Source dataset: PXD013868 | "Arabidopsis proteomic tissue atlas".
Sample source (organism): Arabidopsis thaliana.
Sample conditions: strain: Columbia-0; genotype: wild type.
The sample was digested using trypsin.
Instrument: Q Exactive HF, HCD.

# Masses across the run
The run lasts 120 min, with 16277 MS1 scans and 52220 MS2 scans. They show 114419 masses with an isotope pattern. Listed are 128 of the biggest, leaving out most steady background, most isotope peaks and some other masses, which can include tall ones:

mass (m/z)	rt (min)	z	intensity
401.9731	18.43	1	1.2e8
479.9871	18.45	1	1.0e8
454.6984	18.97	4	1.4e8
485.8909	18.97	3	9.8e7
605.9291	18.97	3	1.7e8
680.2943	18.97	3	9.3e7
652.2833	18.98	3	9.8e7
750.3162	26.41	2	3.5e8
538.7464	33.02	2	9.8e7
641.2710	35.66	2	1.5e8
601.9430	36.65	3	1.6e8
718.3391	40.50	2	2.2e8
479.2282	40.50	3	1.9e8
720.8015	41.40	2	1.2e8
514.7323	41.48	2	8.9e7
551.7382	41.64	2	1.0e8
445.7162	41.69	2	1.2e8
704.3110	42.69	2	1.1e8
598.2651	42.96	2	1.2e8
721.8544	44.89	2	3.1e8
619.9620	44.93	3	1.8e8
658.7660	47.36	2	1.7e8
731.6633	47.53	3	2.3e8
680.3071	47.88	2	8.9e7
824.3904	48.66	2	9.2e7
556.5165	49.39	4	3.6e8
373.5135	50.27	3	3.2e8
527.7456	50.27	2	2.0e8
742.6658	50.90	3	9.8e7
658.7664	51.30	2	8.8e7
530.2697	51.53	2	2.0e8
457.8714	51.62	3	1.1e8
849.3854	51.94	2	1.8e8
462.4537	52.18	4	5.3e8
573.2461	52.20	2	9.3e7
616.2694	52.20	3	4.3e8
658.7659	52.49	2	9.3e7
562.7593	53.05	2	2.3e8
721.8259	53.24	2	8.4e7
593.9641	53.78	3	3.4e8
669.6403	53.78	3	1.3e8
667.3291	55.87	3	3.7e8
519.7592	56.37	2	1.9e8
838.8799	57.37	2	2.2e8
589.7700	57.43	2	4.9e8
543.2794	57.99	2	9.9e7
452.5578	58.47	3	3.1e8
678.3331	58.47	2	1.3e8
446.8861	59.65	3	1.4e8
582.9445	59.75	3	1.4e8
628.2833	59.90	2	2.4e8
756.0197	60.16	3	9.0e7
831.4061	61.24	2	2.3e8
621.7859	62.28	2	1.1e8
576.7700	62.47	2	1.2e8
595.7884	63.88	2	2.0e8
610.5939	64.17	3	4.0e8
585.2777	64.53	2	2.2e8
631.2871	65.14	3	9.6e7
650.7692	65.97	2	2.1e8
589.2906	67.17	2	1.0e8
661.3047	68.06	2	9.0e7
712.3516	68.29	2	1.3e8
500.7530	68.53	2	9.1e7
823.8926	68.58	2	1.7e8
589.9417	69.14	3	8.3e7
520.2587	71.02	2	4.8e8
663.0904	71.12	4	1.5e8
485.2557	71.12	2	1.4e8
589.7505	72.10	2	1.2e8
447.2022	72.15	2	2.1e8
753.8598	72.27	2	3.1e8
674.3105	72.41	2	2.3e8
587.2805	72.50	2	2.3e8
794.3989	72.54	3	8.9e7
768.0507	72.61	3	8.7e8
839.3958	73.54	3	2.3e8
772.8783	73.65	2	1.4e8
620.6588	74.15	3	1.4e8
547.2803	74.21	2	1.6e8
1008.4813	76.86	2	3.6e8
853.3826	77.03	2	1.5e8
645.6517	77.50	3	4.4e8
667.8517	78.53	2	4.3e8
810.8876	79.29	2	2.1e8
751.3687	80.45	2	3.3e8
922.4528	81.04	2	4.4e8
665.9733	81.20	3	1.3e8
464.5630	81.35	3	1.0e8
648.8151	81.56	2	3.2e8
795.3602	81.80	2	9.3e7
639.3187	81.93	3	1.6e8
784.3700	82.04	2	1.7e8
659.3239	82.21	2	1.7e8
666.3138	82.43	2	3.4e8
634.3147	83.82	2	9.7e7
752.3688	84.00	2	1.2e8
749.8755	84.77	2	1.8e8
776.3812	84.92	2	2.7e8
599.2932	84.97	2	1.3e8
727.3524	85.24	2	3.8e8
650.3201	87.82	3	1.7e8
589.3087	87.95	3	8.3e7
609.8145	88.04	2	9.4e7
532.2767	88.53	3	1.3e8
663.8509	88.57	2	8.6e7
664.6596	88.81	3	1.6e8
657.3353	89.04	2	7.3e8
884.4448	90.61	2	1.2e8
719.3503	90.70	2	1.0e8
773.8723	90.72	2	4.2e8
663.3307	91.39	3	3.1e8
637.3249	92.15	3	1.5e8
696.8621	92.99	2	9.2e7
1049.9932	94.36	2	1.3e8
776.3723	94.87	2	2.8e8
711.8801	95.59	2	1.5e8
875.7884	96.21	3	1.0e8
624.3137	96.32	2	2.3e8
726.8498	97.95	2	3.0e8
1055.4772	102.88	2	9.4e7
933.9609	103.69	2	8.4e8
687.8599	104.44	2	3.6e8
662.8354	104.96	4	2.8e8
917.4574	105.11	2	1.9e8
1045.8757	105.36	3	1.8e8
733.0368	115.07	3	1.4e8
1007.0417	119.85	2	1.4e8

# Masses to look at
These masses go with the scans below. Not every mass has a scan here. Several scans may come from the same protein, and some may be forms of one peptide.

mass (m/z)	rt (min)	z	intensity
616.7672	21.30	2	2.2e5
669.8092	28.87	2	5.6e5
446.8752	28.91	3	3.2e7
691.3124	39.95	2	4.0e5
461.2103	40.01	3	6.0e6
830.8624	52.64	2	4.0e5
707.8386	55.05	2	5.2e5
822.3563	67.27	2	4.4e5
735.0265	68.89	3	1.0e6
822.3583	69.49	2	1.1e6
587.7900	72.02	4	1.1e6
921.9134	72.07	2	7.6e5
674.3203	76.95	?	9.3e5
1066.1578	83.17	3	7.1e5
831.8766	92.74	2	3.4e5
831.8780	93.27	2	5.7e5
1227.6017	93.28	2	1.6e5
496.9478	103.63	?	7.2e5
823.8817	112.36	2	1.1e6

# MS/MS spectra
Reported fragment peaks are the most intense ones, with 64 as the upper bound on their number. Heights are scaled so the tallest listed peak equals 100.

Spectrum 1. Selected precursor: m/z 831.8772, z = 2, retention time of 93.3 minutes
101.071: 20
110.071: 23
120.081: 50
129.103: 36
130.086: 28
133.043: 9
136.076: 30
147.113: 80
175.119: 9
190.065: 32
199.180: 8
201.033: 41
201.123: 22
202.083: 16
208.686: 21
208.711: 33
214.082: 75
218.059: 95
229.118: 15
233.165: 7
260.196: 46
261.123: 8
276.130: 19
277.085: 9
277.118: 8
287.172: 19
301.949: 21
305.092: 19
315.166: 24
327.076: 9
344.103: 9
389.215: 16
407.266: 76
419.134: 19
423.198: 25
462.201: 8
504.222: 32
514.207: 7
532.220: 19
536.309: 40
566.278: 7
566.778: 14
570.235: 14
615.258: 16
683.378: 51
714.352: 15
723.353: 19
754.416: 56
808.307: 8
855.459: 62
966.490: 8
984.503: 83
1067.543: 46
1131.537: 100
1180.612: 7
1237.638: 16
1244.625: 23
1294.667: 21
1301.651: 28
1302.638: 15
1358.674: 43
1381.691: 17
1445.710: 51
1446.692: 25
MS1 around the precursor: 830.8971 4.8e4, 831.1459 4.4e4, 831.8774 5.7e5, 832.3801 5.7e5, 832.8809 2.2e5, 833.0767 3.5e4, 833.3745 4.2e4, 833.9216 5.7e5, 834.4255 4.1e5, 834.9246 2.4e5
Match: GC[+57.0215]SGGLM[+15.9949]ETAFEFIK, probability 99%
Protein: Uncharacterized protein (At1g06260, A0A654E8A8)
Annotation: 120.081 [immonium F]; 129.103 [y1-H2O]; 130.086 [y1-NH3]; 133.043 [immonium C(cam)]; 147.113 [y1]; 190.065 [a2]; 202.083 [int. SGG]; 218.059 [b2]; 260.196 [y2]; 277.085 [int. M[+15.9949]E]; 277.118 [int. FE]; 305.092 [b3]; 315.166 [int. SGGL]; 344.103 [b4-H2O]; 407.266 [y3]; 419.134 [b5]; 504.222 [a6]; 514.207 [b6-H2O]; 532.220 [b6]; 536.309 [y4]; 566.278 [y9 2+]; 615.258 [b7-CH4SO]; 683.378 [y5]; 714.352 [y13-H2O 2+]; 723.353 [y13 2+]; 754.416 [y6]; 808.307 [b8]; 855.459 [y7]; 966.490 [y8-H2O]; 984.503 [y8]; 1067.543 [y9-CH4SO]; 1131.537 [y9]; 1244.625 [y10]; 1294.667 [y12-CH4SO]; 1301.651 [y11]; 1358.674 [y12]; 1445.710 [y13]

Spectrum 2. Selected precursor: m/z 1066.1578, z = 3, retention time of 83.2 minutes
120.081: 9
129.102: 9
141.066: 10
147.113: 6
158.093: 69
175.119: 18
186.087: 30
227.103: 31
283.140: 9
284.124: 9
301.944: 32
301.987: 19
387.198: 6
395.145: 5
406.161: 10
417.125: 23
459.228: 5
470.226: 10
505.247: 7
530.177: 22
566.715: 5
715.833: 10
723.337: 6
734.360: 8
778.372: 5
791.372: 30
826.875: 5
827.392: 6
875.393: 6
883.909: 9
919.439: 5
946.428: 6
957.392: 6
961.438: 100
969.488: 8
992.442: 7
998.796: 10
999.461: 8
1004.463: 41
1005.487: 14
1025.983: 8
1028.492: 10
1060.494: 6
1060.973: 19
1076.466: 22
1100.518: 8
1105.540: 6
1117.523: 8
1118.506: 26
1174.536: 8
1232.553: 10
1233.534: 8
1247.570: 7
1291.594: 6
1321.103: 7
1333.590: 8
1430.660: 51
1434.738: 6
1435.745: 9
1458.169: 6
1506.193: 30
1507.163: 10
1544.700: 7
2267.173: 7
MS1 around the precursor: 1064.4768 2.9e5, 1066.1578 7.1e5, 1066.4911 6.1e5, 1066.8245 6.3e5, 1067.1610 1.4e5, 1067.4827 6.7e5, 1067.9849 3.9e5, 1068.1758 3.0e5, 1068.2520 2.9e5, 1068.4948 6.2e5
Match: NAPEGSFFLLHAC[+57.0215]AHNPTGVDPTEEQW[+15.9949]R, probability 70% or another sequence or form, probability 30%
Protein: Aspartate aminotransferase, mitochondrial (ASP1, P46643), if the peptide is right
Annotation: 120.081 [immonium F]; 158.093 [a2]; 175.119 [y1]; 186.087 [b2]; 227.103 [int. PE]; 283.140 [b3]; 284.124 [int. PEG]; 470.226 [int. PTGVD]; 505.247 [y3]; 715.833 [y12 2+]; 826.875 [b15 2+]; 875.393 [b16-NH3 2+]; 883.909 [b16 2+]; 946.428 [b9-NH3]; 961.438 [y7]; 992.442 [y17 2+]; 1004.463 [y26 3+]; 1060.494 [p-NH3 3+]; 1060.973 [y18 2+]; 1076.466 [y8]; 1117.523 [y19 2+]; 1118.506 [b21 2+]; 1232.553 [y10]; 1247.570 [y21 2+]; 1321.103 [y22 2+]; 1333.590 [y11]; 1430.660 [y12]; 1506.193 [y26 2+]; 1544.700 [y13]

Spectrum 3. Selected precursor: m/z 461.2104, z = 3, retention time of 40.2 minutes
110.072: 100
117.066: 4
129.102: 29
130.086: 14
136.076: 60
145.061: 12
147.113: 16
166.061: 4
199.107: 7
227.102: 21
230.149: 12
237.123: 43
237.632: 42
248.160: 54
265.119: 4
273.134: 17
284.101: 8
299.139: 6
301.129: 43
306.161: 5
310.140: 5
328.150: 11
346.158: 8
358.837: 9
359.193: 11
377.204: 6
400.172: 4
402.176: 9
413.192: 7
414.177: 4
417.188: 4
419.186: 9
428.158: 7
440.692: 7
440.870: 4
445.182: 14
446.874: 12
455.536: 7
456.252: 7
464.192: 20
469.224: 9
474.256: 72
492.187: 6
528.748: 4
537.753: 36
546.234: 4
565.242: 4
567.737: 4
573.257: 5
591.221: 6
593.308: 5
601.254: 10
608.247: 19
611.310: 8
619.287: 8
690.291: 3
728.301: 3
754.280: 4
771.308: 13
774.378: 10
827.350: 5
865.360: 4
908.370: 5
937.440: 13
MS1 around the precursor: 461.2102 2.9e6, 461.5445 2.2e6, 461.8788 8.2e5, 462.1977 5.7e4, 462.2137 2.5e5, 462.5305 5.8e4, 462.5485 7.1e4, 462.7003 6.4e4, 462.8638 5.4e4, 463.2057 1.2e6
Match: [+43.0058]-TYHYYHPETK, probability 90%
Protein: Aspartate aminotransferase, mitochondrial (ASP1, P46643)
Annotation: 110.072 [immonium H]; 117.066 [a1]; 129.102 [y1-H2O]; 130.086 [y1-NH3]; 136.076 [immonium Y]; 145.061 [b1]; 147.113 [y1]; 199.107 [int. PE-CO]; 227.102 [int. PE]; 230.149 [y2-H2O]; 237.632 [y4 2+]; 248.160 [y2]; 273.134 [int. YH-CO]; 301.129 [int. YH]; 306.161 [y5 2+]; 310.140 [int. PET-H2O]; 328.150 [int. PET]; 358.837 [y8 3+]; 359.193 [y3-H2O]; 377.204 [y3]; 413.192 [y9 3+]; 417.188 [a3]; 445.182 [b3]; 455.536 [p-NH3 3+]; 464.192 [int. YHY]; 469.224 [y7 2+]; 474.256 [y4]; 528.748 [y8-H2O 2+]; 537.753 [y8 2+]; 567.737 [b8 2+]; 593.308 [y5-H2O]; 601.254 [int. HYYH]; 608.247 [b4]; 611.310 [y5]; 619.287 [y9 2+]; 771.308 [b5]; 774.378 [y6]; 908.370 [b6]; 937.440 [y7]

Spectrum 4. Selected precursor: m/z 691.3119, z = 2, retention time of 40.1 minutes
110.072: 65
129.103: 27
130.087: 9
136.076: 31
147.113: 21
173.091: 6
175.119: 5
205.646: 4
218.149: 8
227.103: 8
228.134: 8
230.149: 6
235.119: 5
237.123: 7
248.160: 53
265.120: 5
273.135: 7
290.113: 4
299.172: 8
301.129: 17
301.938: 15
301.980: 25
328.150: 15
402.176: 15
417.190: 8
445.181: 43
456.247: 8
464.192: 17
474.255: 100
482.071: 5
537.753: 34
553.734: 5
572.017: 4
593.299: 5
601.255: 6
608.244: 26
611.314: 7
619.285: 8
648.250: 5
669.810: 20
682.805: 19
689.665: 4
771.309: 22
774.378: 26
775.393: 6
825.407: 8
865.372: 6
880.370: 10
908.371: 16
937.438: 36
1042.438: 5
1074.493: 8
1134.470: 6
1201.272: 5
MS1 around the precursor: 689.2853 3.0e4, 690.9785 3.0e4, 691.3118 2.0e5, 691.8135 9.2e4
Same neutral mass as scan 3, in a different charge state and at about the same time. The peaks in common include that scan's y1, y2, y4, y5, y6, y7, y8 2+ and y9 2+.
Match: [+43.0058]-TYHYYHPETK, probability 90%
Protein: Aspartate aminotransferase, mitochondrial (ASP1, P46643)
Annotation: 110.072 [immonium H]; 129.103 [y1-H2O]; 130.087 [y1-NH3]; 136.076 [immonium Y]; 147.113 [y1]; 227.103 [int. PE]; 230.149 [y2-H2O]; 235.119 [int. HP]; 248.160 [y2]; 273.135 [int. YH-CO]; 290.113 [b2-H2O]; 301.129 [int. YH]; 328.150 [int. PET]; 417.190 [a3]; 445.181 [b3]; 456.247 [y4-H2O]; 464.192 [int. YHY]; 474.255 [y4]; 537.753 [y8 2+]; 593.299 [y5-H2O]; 601.255 [int. HYYH]; 608.244 [b4]; 611.314 [y5]; 619.285 [y9 2+]; 682.805 [p-NH3 2+]; 771.309 [b5]; 774.378 [y6]; 880.370 [a6]; 908.371 [b6]; 937.438 [y7]; 1074.493 [y8]; 1134.470 [b8]

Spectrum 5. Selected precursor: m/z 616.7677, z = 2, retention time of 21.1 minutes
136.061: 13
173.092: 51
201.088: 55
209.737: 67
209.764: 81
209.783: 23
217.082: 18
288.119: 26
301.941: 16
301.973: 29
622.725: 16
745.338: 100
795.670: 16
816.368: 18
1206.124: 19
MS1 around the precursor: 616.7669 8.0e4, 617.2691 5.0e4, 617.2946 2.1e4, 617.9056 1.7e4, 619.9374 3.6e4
Match: AESEAPADEADK, probability 90%
Protein: Emb2735 (At5g06240, A0A178UQ00)
Annotation: 173.092 [a2]; 201.088 [b2]; 217.082 [int. ES]; 288.119 [b3]; 745.338 [y7]; 816.368 [y8]

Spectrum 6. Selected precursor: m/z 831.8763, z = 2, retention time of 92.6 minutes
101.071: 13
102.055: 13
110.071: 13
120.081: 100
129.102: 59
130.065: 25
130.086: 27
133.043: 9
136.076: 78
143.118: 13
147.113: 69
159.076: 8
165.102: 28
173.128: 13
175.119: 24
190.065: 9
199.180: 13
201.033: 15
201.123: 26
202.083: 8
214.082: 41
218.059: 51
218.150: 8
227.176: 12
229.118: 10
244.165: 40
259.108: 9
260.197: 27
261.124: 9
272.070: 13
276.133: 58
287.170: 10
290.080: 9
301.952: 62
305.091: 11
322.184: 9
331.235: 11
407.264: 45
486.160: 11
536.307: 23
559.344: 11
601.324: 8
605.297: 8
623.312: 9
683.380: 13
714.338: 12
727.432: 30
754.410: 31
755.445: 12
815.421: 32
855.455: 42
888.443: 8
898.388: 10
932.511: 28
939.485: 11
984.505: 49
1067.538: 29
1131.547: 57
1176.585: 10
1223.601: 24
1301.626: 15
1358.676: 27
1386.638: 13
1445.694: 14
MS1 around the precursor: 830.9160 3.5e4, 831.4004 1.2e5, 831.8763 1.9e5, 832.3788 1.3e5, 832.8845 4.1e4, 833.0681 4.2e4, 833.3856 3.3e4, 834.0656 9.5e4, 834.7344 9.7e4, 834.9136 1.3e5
The same precursor as scan 1. Recurring here: that scan's y5, y6, y7, y8, y9, y11, y12 and y13.
Match: GC[+57.0215]SGGLM[+15.9949]ETAFEFIK, probability 99%
Protein: Uncharacterized protein (At1g06260, A0A654E8A8)
Annotation: 102.055 [immonium E]; 120.081 [immonium F]; 129.102 [y1-H2O]; 130.086 [y1-NH3]; 133.043 [immonium C(cam)]; 147.113 [y1]; 190.065 [a2]; 202.083 [int. SGG]; 218.059 [b2]; 260.197 [y2]; 261.124 [int. LM[+15.9949]]; 305.091 [b3]; 407.264 [y3]; 536.307 [y4]; 683.380 [y5]; 714.338 [y13-H2O 2+]; 754.410 [y6]; 855.455 [y7]; 984.505 [y8]; 1067.538 [y9-CH4SO]; 1131.547 [y9]; 1301.626 [y11]; 1358.676 [y12]; 1445.694 [y13]

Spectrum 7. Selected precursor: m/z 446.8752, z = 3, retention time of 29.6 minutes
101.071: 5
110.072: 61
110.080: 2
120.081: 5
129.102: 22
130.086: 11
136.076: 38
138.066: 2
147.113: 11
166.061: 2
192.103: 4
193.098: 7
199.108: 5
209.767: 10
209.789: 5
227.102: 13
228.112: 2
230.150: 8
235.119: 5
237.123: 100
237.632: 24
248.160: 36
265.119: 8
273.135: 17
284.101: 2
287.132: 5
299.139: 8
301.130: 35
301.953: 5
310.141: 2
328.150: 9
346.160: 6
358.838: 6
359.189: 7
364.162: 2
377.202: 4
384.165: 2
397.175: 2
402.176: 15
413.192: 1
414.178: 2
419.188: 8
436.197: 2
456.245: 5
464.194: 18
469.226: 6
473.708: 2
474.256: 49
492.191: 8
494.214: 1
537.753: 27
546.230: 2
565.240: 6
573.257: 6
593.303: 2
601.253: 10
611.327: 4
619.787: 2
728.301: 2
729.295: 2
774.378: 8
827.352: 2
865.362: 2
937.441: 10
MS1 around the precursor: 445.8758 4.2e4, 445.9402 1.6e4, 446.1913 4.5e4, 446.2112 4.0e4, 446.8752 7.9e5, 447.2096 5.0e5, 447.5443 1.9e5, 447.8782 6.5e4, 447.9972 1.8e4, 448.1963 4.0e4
Against scan 4, the neutral mass is about 43.01 Da lighter. Shared peaks include scan 4's y1, y2, y4, y6, y7 and y8 2+. Moved by the same mass: scan 4's b3 to 402.176, b4 to 565.240, b5 to 728.301, b6 to 865.362.
Match: TYHYYHPETK, probability 99%
Protein: Aspartate aminotransferase, mitochondrial (ASP1, P46643)
Annotation: 110.072 [immonium H]; 129.102 [y1-H2O]; 130.086 [y1-NH3]; 136.076 [immonium Y]; 147.113 [y1]; 199.108 [int. PE-CO]; 227.102 [int. PE]; 230.150 [y2-H2O]; 235.119 [int. HP]; 237.123 [a2]; 237.632 [y4 2+]; 248.160 [y2]; 265.119 [b2]; 273.135 [int. YH-CO]; 301.130 [int. YH]; 310.141 [int. PET-H2O]; 328.150 [int. PET]; 358.838 [y8 3+]; 359.189 [y3-H2O]; 364.162 [int. HPE]; 377.202 [y3]; 384.165 [b3-H2O]; 402.176 [b3]; 413.192 [y9 3+]; 456.245 [y4-H2O]; 464.194 [int. YHY]; 469.226 [y7 2+]; 474.256 [y4]; 537.753 [y8 2+]; 546.230 [b8 2+]; 565.240 [b4]; 593.303 [y5-H2O]; 601.253 [int. HYYH]; 728.301 [b5]; 774.378 [y6]; 865.362 [b6]; 937.441 [y7]

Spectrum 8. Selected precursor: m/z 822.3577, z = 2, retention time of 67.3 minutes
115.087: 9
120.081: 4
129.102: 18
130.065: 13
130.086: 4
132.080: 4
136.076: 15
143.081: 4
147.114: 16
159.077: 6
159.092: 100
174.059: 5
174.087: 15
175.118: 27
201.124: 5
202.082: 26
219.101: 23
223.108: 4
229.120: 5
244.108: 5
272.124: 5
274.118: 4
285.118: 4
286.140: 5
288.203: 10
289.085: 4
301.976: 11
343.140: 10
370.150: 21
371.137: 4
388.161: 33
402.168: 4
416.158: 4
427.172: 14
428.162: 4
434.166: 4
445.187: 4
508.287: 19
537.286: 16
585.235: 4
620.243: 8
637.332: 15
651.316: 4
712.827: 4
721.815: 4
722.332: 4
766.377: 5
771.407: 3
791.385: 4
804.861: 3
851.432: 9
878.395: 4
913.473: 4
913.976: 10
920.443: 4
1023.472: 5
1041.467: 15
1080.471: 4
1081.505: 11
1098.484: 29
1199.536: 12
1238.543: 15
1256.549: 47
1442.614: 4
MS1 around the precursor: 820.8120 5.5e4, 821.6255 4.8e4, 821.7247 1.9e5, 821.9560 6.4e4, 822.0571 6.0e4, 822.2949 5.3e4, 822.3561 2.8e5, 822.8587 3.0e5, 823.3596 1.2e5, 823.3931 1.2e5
Match: NSWGTGW[+31.9898]GEEGYIR, probability 90%
Protein: Uncharacterized protein (At1g06260, A0A654E8A8)
Annotation: 136.076 [immonium Y]; 159.077 [int. GT]; 159.092 [immonium W]; 174.087 [a2]; 175.118 [y1]; 202.082 [b2]; 244.108 [int. WG]; 274.118 [int. SW]; 288.203 [y2]; 370.150 [b3-H2O]; 371.137 [b3-NH3]; 388.161 [b3]; 427.172 [b4-H2O]; 428.162 [b4-NH3]; 434.166 [int. GTGW[+31.9898]]; 445.187 [b4]; 508.287 [y4]; 585.235 [b6-H2O]; 637.332 [y5]; 712.827 [y12-H2O 2+]; 721.815 [y12 2+]; 766.377 [y6]; 1041.467 [y8]; 1080.471 [y9-H2O]; 1098.484 [y9]; 1199.536 [y10]; 1238.543 [y11-H2O]; 1256.549 [y11]; 1442.614 [y12]

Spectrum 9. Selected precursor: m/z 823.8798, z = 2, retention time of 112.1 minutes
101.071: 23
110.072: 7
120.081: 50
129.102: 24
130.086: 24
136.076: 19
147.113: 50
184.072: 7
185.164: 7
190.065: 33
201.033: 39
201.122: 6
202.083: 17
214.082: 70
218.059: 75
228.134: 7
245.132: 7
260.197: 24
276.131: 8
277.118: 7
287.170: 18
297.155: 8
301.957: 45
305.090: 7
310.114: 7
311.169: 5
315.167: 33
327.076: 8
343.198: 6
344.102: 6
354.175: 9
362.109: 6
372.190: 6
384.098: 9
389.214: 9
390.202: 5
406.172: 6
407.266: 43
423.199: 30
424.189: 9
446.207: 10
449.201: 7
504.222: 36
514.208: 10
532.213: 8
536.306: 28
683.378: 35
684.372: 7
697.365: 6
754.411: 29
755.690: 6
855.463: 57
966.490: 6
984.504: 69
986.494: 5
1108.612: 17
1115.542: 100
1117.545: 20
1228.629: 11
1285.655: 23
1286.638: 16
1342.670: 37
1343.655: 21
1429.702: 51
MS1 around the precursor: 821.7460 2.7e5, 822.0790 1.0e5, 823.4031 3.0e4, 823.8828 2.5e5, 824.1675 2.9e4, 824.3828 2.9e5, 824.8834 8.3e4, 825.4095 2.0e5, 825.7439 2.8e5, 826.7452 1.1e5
Against scan 6, this peptide measures about 15.99 Da lighter. Shared peaks include scan 6's y1, y2, y3, y4, y5, y6, y7 and y8. Shifted by that mass: that scan's y9 to 1115.542, y11 to 1285.655, y12 to 1342.670, y13 to 1429.702.
Match: GC[+57.0215]SGGLMETAFEFIK, probability 99%
Protein: Uncharacterized protein (At1g06260, A0A654E8A8)
Annotation: 120.081 [immonium F]; 129.102 [y1-H2O]; 130.086 [y1-NH3]; 147.113 [y1]; 184.072 [int. SGG-H2O]; 190.065 [a2]; 202.083 [int. SGG]; 218.059 [b2]; 228.134 [int. GGL]; 245.132 [int. LM]; 260.197 [y2]; 277.118 [int. FE]; 305.090 [b3]; 315.167 [int. SGGL]; 344.102 [b4-H2O]; 362.109 [b4]; 372.190 [int. EFI-H2O]; 390.202 [int. EFI]; 407.266 [y3]; 424.189 [int. FEF]; 449.201 [int. ETAF]; 504.222 [a6]; 514.208 [b6-H2O]; 532.213 [b6]; 536.306 [y4]; 683.378 [y5]; 754.411 [y6]; 855.463 [y7]; 966.490 [y8-H2O]; 984.504 [y8]; 1115.542 [y9]; 1228.629 [y10]; 1285.655 [y11]; 1342.670 [y12]; 1429.702 [y13]

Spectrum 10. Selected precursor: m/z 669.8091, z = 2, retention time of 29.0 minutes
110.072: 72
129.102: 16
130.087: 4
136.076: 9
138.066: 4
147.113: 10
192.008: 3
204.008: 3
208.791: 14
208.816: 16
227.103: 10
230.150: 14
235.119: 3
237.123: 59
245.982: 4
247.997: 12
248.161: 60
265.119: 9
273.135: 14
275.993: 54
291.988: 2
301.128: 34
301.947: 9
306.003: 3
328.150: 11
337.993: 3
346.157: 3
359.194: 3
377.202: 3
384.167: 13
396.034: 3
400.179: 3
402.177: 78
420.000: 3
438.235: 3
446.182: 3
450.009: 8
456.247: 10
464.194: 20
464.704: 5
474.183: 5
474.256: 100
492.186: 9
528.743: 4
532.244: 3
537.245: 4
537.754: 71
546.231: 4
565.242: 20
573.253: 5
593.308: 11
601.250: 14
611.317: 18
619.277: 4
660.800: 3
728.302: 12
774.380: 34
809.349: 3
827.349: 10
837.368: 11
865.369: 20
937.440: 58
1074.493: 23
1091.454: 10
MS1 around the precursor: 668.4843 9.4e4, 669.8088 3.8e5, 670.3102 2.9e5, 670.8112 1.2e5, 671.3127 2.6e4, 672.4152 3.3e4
The same neutral mass as scan 7, in a different charge state. Recurring here: that scan's b8 2+, y1, y2, y3, y4, y6, y7 and y8 2+.
Match: TYHYYHPETK, probability 99%
Protein: Aspartate aminotransferase, mitochondrial (ASP1, P46643)
Annotation: 110.072 [immonium H]; 129.102 [y1-H2O]; 130.087 [y1-NH3]; 136.076 [immonium Y]; 147.113 [y1]; 227.103 [int. PE]; 230.150 [y2-H2O]; 235.119 [int. HP]; 237.123 [a2]; 248.161 [y2]; 265.119 [b2]; 273.135 [int. YH-CO]; 301.128 [int. YH]; 328.150 [int. PET]; 359.194 [y3-H2O]; 377.202 [y3]; 384.167 [b3-H2O]; 402.177 [b3]; 456.247 [y4-H2O]; 464.194 [int. YHY]; 474.256 [y4]; 528.743 [y8-H2O 2+]; 537.245 [a4]; 537.754 [y8 2+]; 546.231 [b8 2+]; 565.242 [b4]; 593.308 [y5-H2O]; 601.250 [int. HYYH]; 611.317 [y5]; 619.277 [y9 2+]; 660.800 [p-H2O 2+]; 728.302 [b5]; 774.380 [y6]; 837.368 [a6]; 865.369 [b6]; 937.440 [y7]; 1074.493 [y8]; 1091.454 [b8]

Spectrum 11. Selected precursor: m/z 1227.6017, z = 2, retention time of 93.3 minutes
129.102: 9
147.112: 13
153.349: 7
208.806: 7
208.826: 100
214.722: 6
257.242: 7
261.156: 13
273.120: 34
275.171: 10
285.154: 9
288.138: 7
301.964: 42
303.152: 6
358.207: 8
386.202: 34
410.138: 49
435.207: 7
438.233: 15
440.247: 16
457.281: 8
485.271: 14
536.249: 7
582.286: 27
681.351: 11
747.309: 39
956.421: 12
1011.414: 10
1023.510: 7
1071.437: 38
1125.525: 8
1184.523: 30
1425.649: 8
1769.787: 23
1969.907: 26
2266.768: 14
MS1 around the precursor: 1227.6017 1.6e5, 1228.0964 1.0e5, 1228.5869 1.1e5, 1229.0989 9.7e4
Match: TGNLVSLSEQQLIDC[+57.0215]DVGTYNK, probability 90%
Protein: Uncharacterized protein (At1g06260, A0A654E8A8)
Annotation: 129.102 [y1-H2O]; 147.112 [y1]; 261.156 [y2]; 273.120 [b3]; 285.154 [int. GNL]; 358.207 [a4]; 386.202 [b4]; 485.271 [b5]; 582.286 [y5]; 681.351 [y6]; 956.421 [y8]; 1071.437 [y9]; 1184.523 [y10]; 1425.649 [y12]; 1769.787 [y15]; 1969.907 [y17]

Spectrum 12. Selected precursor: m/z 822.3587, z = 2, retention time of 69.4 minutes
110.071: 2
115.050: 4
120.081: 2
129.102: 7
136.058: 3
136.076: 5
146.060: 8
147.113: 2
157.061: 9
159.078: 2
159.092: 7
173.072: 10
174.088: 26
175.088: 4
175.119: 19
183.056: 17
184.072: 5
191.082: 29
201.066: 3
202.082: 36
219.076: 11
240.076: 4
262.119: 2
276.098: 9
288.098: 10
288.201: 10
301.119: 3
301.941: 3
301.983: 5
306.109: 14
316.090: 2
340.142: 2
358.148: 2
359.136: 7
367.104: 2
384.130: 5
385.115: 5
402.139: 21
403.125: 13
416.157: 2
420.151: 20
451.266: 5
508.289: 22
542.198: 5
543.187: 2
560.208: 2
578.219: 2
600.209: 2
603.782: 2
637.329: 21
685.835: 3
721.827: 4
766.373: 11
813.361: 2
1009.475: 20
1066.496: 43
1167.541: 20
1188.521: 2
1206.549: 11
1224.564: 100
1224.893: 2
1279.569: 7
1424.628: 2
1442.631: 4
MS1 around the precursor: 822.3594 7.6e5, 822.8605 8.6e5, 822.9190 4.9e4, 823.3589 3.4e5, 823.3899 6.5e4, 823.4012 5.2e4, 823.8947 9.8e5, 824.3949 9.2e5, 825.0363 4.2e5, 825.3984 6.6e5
The same precursor as scan 8, but 2 min later. A modification may sit on another residue here, which would move the fragments between the two sites. Shared peaks include scan 8's b2, y1, y2, y4, y5, y6, y12 and y12 2+.
Match: NSW[+31.9898]GTGWGEEGYIR, probability 90%
Protein: Uncharacterized protein (At1g06260, A0A654E8A8)
Annotation: 136.076 [immonium Y]; 159.078 [int. GT]; 159.092 [immonium W]; 174.088 [a2]; 175.119 [y1]; 184.072 [b2-H2O]; 202.082 [b2]; 276.098 [int. W[+31.9898]G]; 288.098 [int. SW[+31.9898]-H2O]; 288.201 [y2]; 306.109 [int. SW[+31.9898]]; 402.139 [b3-H2O]; 403.125 [b3-NH3]; 420.151 [b3]; 451.266 [y3]; 508.289 [y4]; 560.208 [b5-H2O]; 578.219 [b5]; 603.782 [y11-H2O 2+]; 637.329 [y5]; 721.827 [y12 2+]; 766.373 [y6]; 1009.475 [y8]; 1066.496 [y9]; 1167.541 [y10]; 1206.549 [y11-H2O]; 1224.564 [y11]; 1424.628 [y12-H2O]; 1442.631 [y12]

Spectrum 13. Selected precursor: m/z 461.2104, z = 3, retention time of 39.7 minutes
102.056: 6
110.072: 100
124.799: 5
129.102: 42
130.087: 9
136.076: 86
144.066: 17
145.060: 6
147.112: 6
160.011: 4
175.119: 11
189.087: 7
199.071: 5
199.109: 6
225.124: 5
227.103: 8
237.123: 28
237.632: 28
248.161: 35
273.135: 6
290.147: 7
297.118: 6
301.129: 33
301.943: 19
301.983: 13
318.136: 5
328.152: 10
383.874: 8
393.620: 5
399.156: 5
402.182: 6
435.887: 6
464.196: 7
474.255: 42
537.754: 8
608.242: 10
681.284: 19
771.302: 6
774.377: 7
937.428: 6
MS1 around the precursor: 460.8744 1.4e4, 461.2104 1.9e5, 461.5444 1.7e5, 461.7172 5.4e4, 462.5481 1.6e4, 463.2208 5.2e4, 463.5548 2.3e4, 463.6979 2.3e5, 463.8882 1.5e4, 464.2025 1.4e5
The same precursor as scan 3. The peaks in common include scan 3's b5, y1, y2, y4, y4 2+, y6, y7 and y8 2+.
Match: [+43.0058]-TYHYYHPETK, probability 85% or another sequence or form, probability 15%
Protein: Aspartate aminotransferase, mitochondrial (ASP1, P46643)
Annotation: 102.056 [immonium E]; 110.072 [immonium H]; 129.102 [y1-H2O]; 130.087 [y1-NH3]; 136.076 [immonium Y]; 145.060 [b1]; 147.112 [y1]; 199.109 [int. PE-CO]; 227.103 [int. PE]; 237.632 [y4 2+]; 248.161 [y2]; 273.135 [int. YH-CO]; 301.129 [int. YH]; 328.152 [int. PET]; 474.255 [y4]; 537.754 [y8 2+]; 608.242 [b4]; 771.302 [b5]; 774.377 [y6]; 937.428 [y7]

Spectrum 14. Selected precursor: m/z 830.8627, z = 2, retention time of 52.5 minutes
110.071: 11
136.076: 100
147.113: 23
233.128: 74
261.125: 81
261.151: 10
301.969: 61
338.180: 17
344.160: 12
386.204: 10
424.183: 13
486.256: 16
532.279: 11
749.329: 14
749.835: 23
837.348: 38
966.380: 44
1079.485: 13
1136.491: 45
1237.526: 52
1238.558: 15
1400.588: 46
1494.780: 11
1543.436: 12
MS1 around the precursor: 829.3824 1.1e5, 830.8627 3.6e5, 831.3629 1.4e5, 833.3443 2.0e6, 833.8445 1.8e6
Match: YPYTGIEGTC[+57.0215]DQEK, probability 99%
Protein: Uncharacterized protein (At1g06260, A0A654E8A8)
Annotation: 136.076 [immonium Y]; 147.113 [y1]; 233.128 [a2]; 261.125 [b2]; 386.204 [y3-H2O]; 424.183 [b3]; 532.279 [int. PYTGI]; 749.329 [y13 2+]; 749.835 [y13 2+ M+1]; 837.348 [y7]; 966.380 [y8]; 1079.485 [y9]; 1136.491 [y10]; 1237.526 [y11]; 1400.588 [y12]

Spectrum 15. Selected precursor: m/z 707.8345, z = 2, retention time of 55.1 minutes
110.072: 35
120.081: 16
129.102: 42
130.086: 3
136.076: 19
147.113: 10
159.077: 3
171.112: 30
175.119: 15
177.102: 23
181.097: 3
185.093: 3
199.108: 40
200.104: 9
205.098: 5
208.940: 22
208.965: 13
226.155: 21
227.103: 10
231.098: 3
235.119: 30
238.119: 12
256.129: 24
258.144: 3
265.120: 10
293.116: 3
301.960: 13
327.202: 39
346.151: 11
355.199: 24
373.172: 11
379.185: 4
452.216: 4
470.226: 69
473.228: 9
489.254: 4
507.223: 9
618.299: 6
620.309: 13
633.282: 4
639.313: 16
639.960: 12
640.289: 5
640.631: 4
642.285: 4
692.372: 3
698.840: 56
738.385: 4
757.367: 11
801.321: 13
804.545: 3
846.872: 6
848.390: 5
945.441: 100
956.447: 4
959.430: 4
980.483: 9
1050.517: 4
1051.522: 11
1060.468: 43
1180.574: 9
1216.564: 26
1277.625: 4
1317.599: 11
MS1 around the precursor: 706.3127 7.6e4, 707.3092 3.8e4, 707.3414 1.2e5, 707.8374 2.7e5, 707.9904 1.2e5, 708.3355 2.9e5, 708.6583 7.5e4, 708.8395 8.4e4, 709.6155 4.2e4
Match: PTGVDPTEEQWR, probability 99%
Protein: Aspartate aminotransferase, mitochondrial (ASP1, P46643)
Annotation: 159.077 [int. TG]; 171.112 [a2]; 175.119 [y1]; 181.097 [b2-H2O]; 199.108 [b2]; 231.098 [int. TE]; 238.119 [b3-H2O]; 256.129 [b3]; 258.144 [int. TGV]; 327.202 [a4]; 355.199 [b4]; 373.172 [int. TGVD]; 452.216 [b5-H2O]; 470.226 [b5]; 473.228 [y7 2+]; 489.254 [y3]; 618.299 [y4]; 848.390 [y6]; 945.441 [y7]; 1060.468 [y8]; 1216.564 [y10]; 1317.599 [y11]

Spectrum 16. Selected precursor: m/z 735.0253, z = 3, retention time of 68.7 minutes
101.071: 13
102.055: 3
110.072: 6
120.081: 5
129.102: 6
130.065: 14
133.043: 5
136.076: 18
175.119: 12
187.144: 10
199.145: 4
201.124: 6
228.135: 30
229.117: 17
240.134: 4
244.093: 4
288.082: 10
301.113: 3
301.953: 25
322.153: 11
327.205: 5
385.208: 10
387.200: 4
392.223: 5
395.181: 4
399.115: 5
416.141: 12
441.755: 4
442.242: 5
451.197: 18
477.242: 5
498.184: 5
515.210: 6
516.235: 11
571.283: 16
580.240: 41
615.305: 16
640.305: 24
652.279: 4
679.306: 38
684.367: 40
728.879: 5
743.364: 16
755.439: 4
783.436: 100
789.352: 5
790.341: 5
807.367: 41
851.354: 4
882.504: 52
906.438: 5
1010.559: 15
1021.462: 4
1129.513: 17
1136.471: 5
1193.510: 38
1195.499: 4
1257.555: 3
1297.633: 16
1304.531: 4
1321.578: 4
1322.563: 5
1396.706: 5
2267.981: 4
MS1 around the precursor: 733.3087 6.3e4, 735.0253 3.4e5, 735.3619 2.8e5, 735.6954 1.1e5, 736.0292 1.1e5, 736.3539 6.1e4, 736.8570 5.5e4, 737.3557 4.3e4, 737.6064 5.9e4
Match: GRLDEIVVQGDDVQVEEM[+15.9949]R, probability 99%
Protein: alpha-mannosidase (AT9943_LOCUS12136, A0A7G2EPI2)
Annotation: 101.071 [immonium Q]; 102.055 [immonium E]; 175.119 [y1]; 199.145 [int. VV]; 201.124 [int. LD-CO]; 228.135 [int. VQ]; 229.117 [int. LD]; 288.082 [int. GDD]; 301.113 [int. QGD]; 322.153 [y2]; 327.205 [int. VVQ]; 387.200 [y3-CH4SO]; 392.223 [b7 2+]; 395.181 [y6-H2O 2+]; 416.141 [int. QGDD]; 441.755 [b8 2+]; 442.242 [b4]; 451.197 [y3]; 571.283 [b5]; 580.240 [y4]; 615.305 [y5-CH4SO]; 652.279 [y11-H2O 2+]; 679.306 [y5]; 684.367 [b6]; 743.364 [y6-CH4SO]; 755.439 [a7]; 783.436 [b7]; 789.352 [y6-H2O]; 790.341 [y6-NH3]; 807.367 [y6]; 882.504 [b8]; 906.438 [y7]; 1010.559 [b9]; 1021.462 [y8]; 1129.513 [y10-CH4SO]; 1193.510 [y10]; 1297.633 [b12]; 1304.531 [y11-NH3]; 1321.578 [y11]; 1396.706 [b13]

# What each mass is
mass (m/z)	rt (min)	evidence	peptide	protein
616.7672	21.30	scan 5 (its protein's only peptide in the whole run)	AESEAPADEADK	Emb2735 (A0A178UQ00) (rests on one peptide)
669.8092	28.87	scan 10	TYHYYHPETK	ASP1
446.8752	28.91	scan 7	TYHYYHPETK	ASP1
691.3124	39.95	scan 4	[+43.0058]-TYHYYHPETK	ASP1
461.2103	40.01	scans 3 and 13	[+43.0058]-TYHYYHPETK	ASP1
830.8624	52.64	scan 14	YPYTGIEGTC[+57.0215]DQEK	Uncharacterized protein (A0A654E8A8)
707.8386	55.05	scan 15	PTGVDPTEEQWR	ASP1
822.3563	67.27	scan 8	NSWGTGW[+31.9898]GEEGYIR	Uncharacterized protein (A0A654E8A8)
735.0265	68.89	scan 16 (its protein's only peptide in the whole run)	GRLDEIVVQGDDVQVEEM[+15.9949]R	alpha-mannosidase (A0A7G2EPI2) (rests on one peptide)
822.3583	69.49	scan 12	NSW[+31.9898]GTGWGEEGYIR	Uncharacterized protein (A0A654E8A8)
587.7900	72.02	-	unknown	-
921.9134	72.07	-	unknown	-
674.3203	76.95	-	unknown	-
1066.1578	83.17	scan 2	NAPEGSFFLLHAC[+57.0215]AHNPTGVDPTEEQW[+15.9949]R (uncertain)	ASP1, if the peptide is right
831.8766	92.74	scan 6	GC[+57.0215]SGGLM[+15.9949]ETAFEFIK	Uncharacterized protein (A0A654E8A8)
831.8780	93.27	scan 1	GC[+57.0215]SGGLM[+15.9949]ETAFEFIK	Uncharacterized protein (A0A654E8A8)
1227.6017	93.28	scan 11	TGNLVSLSEQQLIDC[+57.0215]DVGTYNK	Uncharacterized protein (A0A654E8A8)
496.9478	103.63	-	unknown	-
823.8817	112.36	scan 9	GC[+57.0215]SGGLMETAFEFIK	Uncharacterized protein (A0A654E8A8)

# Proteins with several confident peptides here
- Scans 1, 6, 8, 9, 11, 12 and 14: 4 peptides of Uncharacterized protein (At1g06260, A0A654E8A8). These scans cover residues 168-204, 215-228 and 307-320 of its 343 residues.
- Scans 3, 4, 7, 10, 13 and 15: 2 peptides of Aspartate aminotransferase, mitochondrial (ASP1, P46643). These scans cover residues 176-185 and 214-225 of its 430 residues. Scan 2 may belong here too.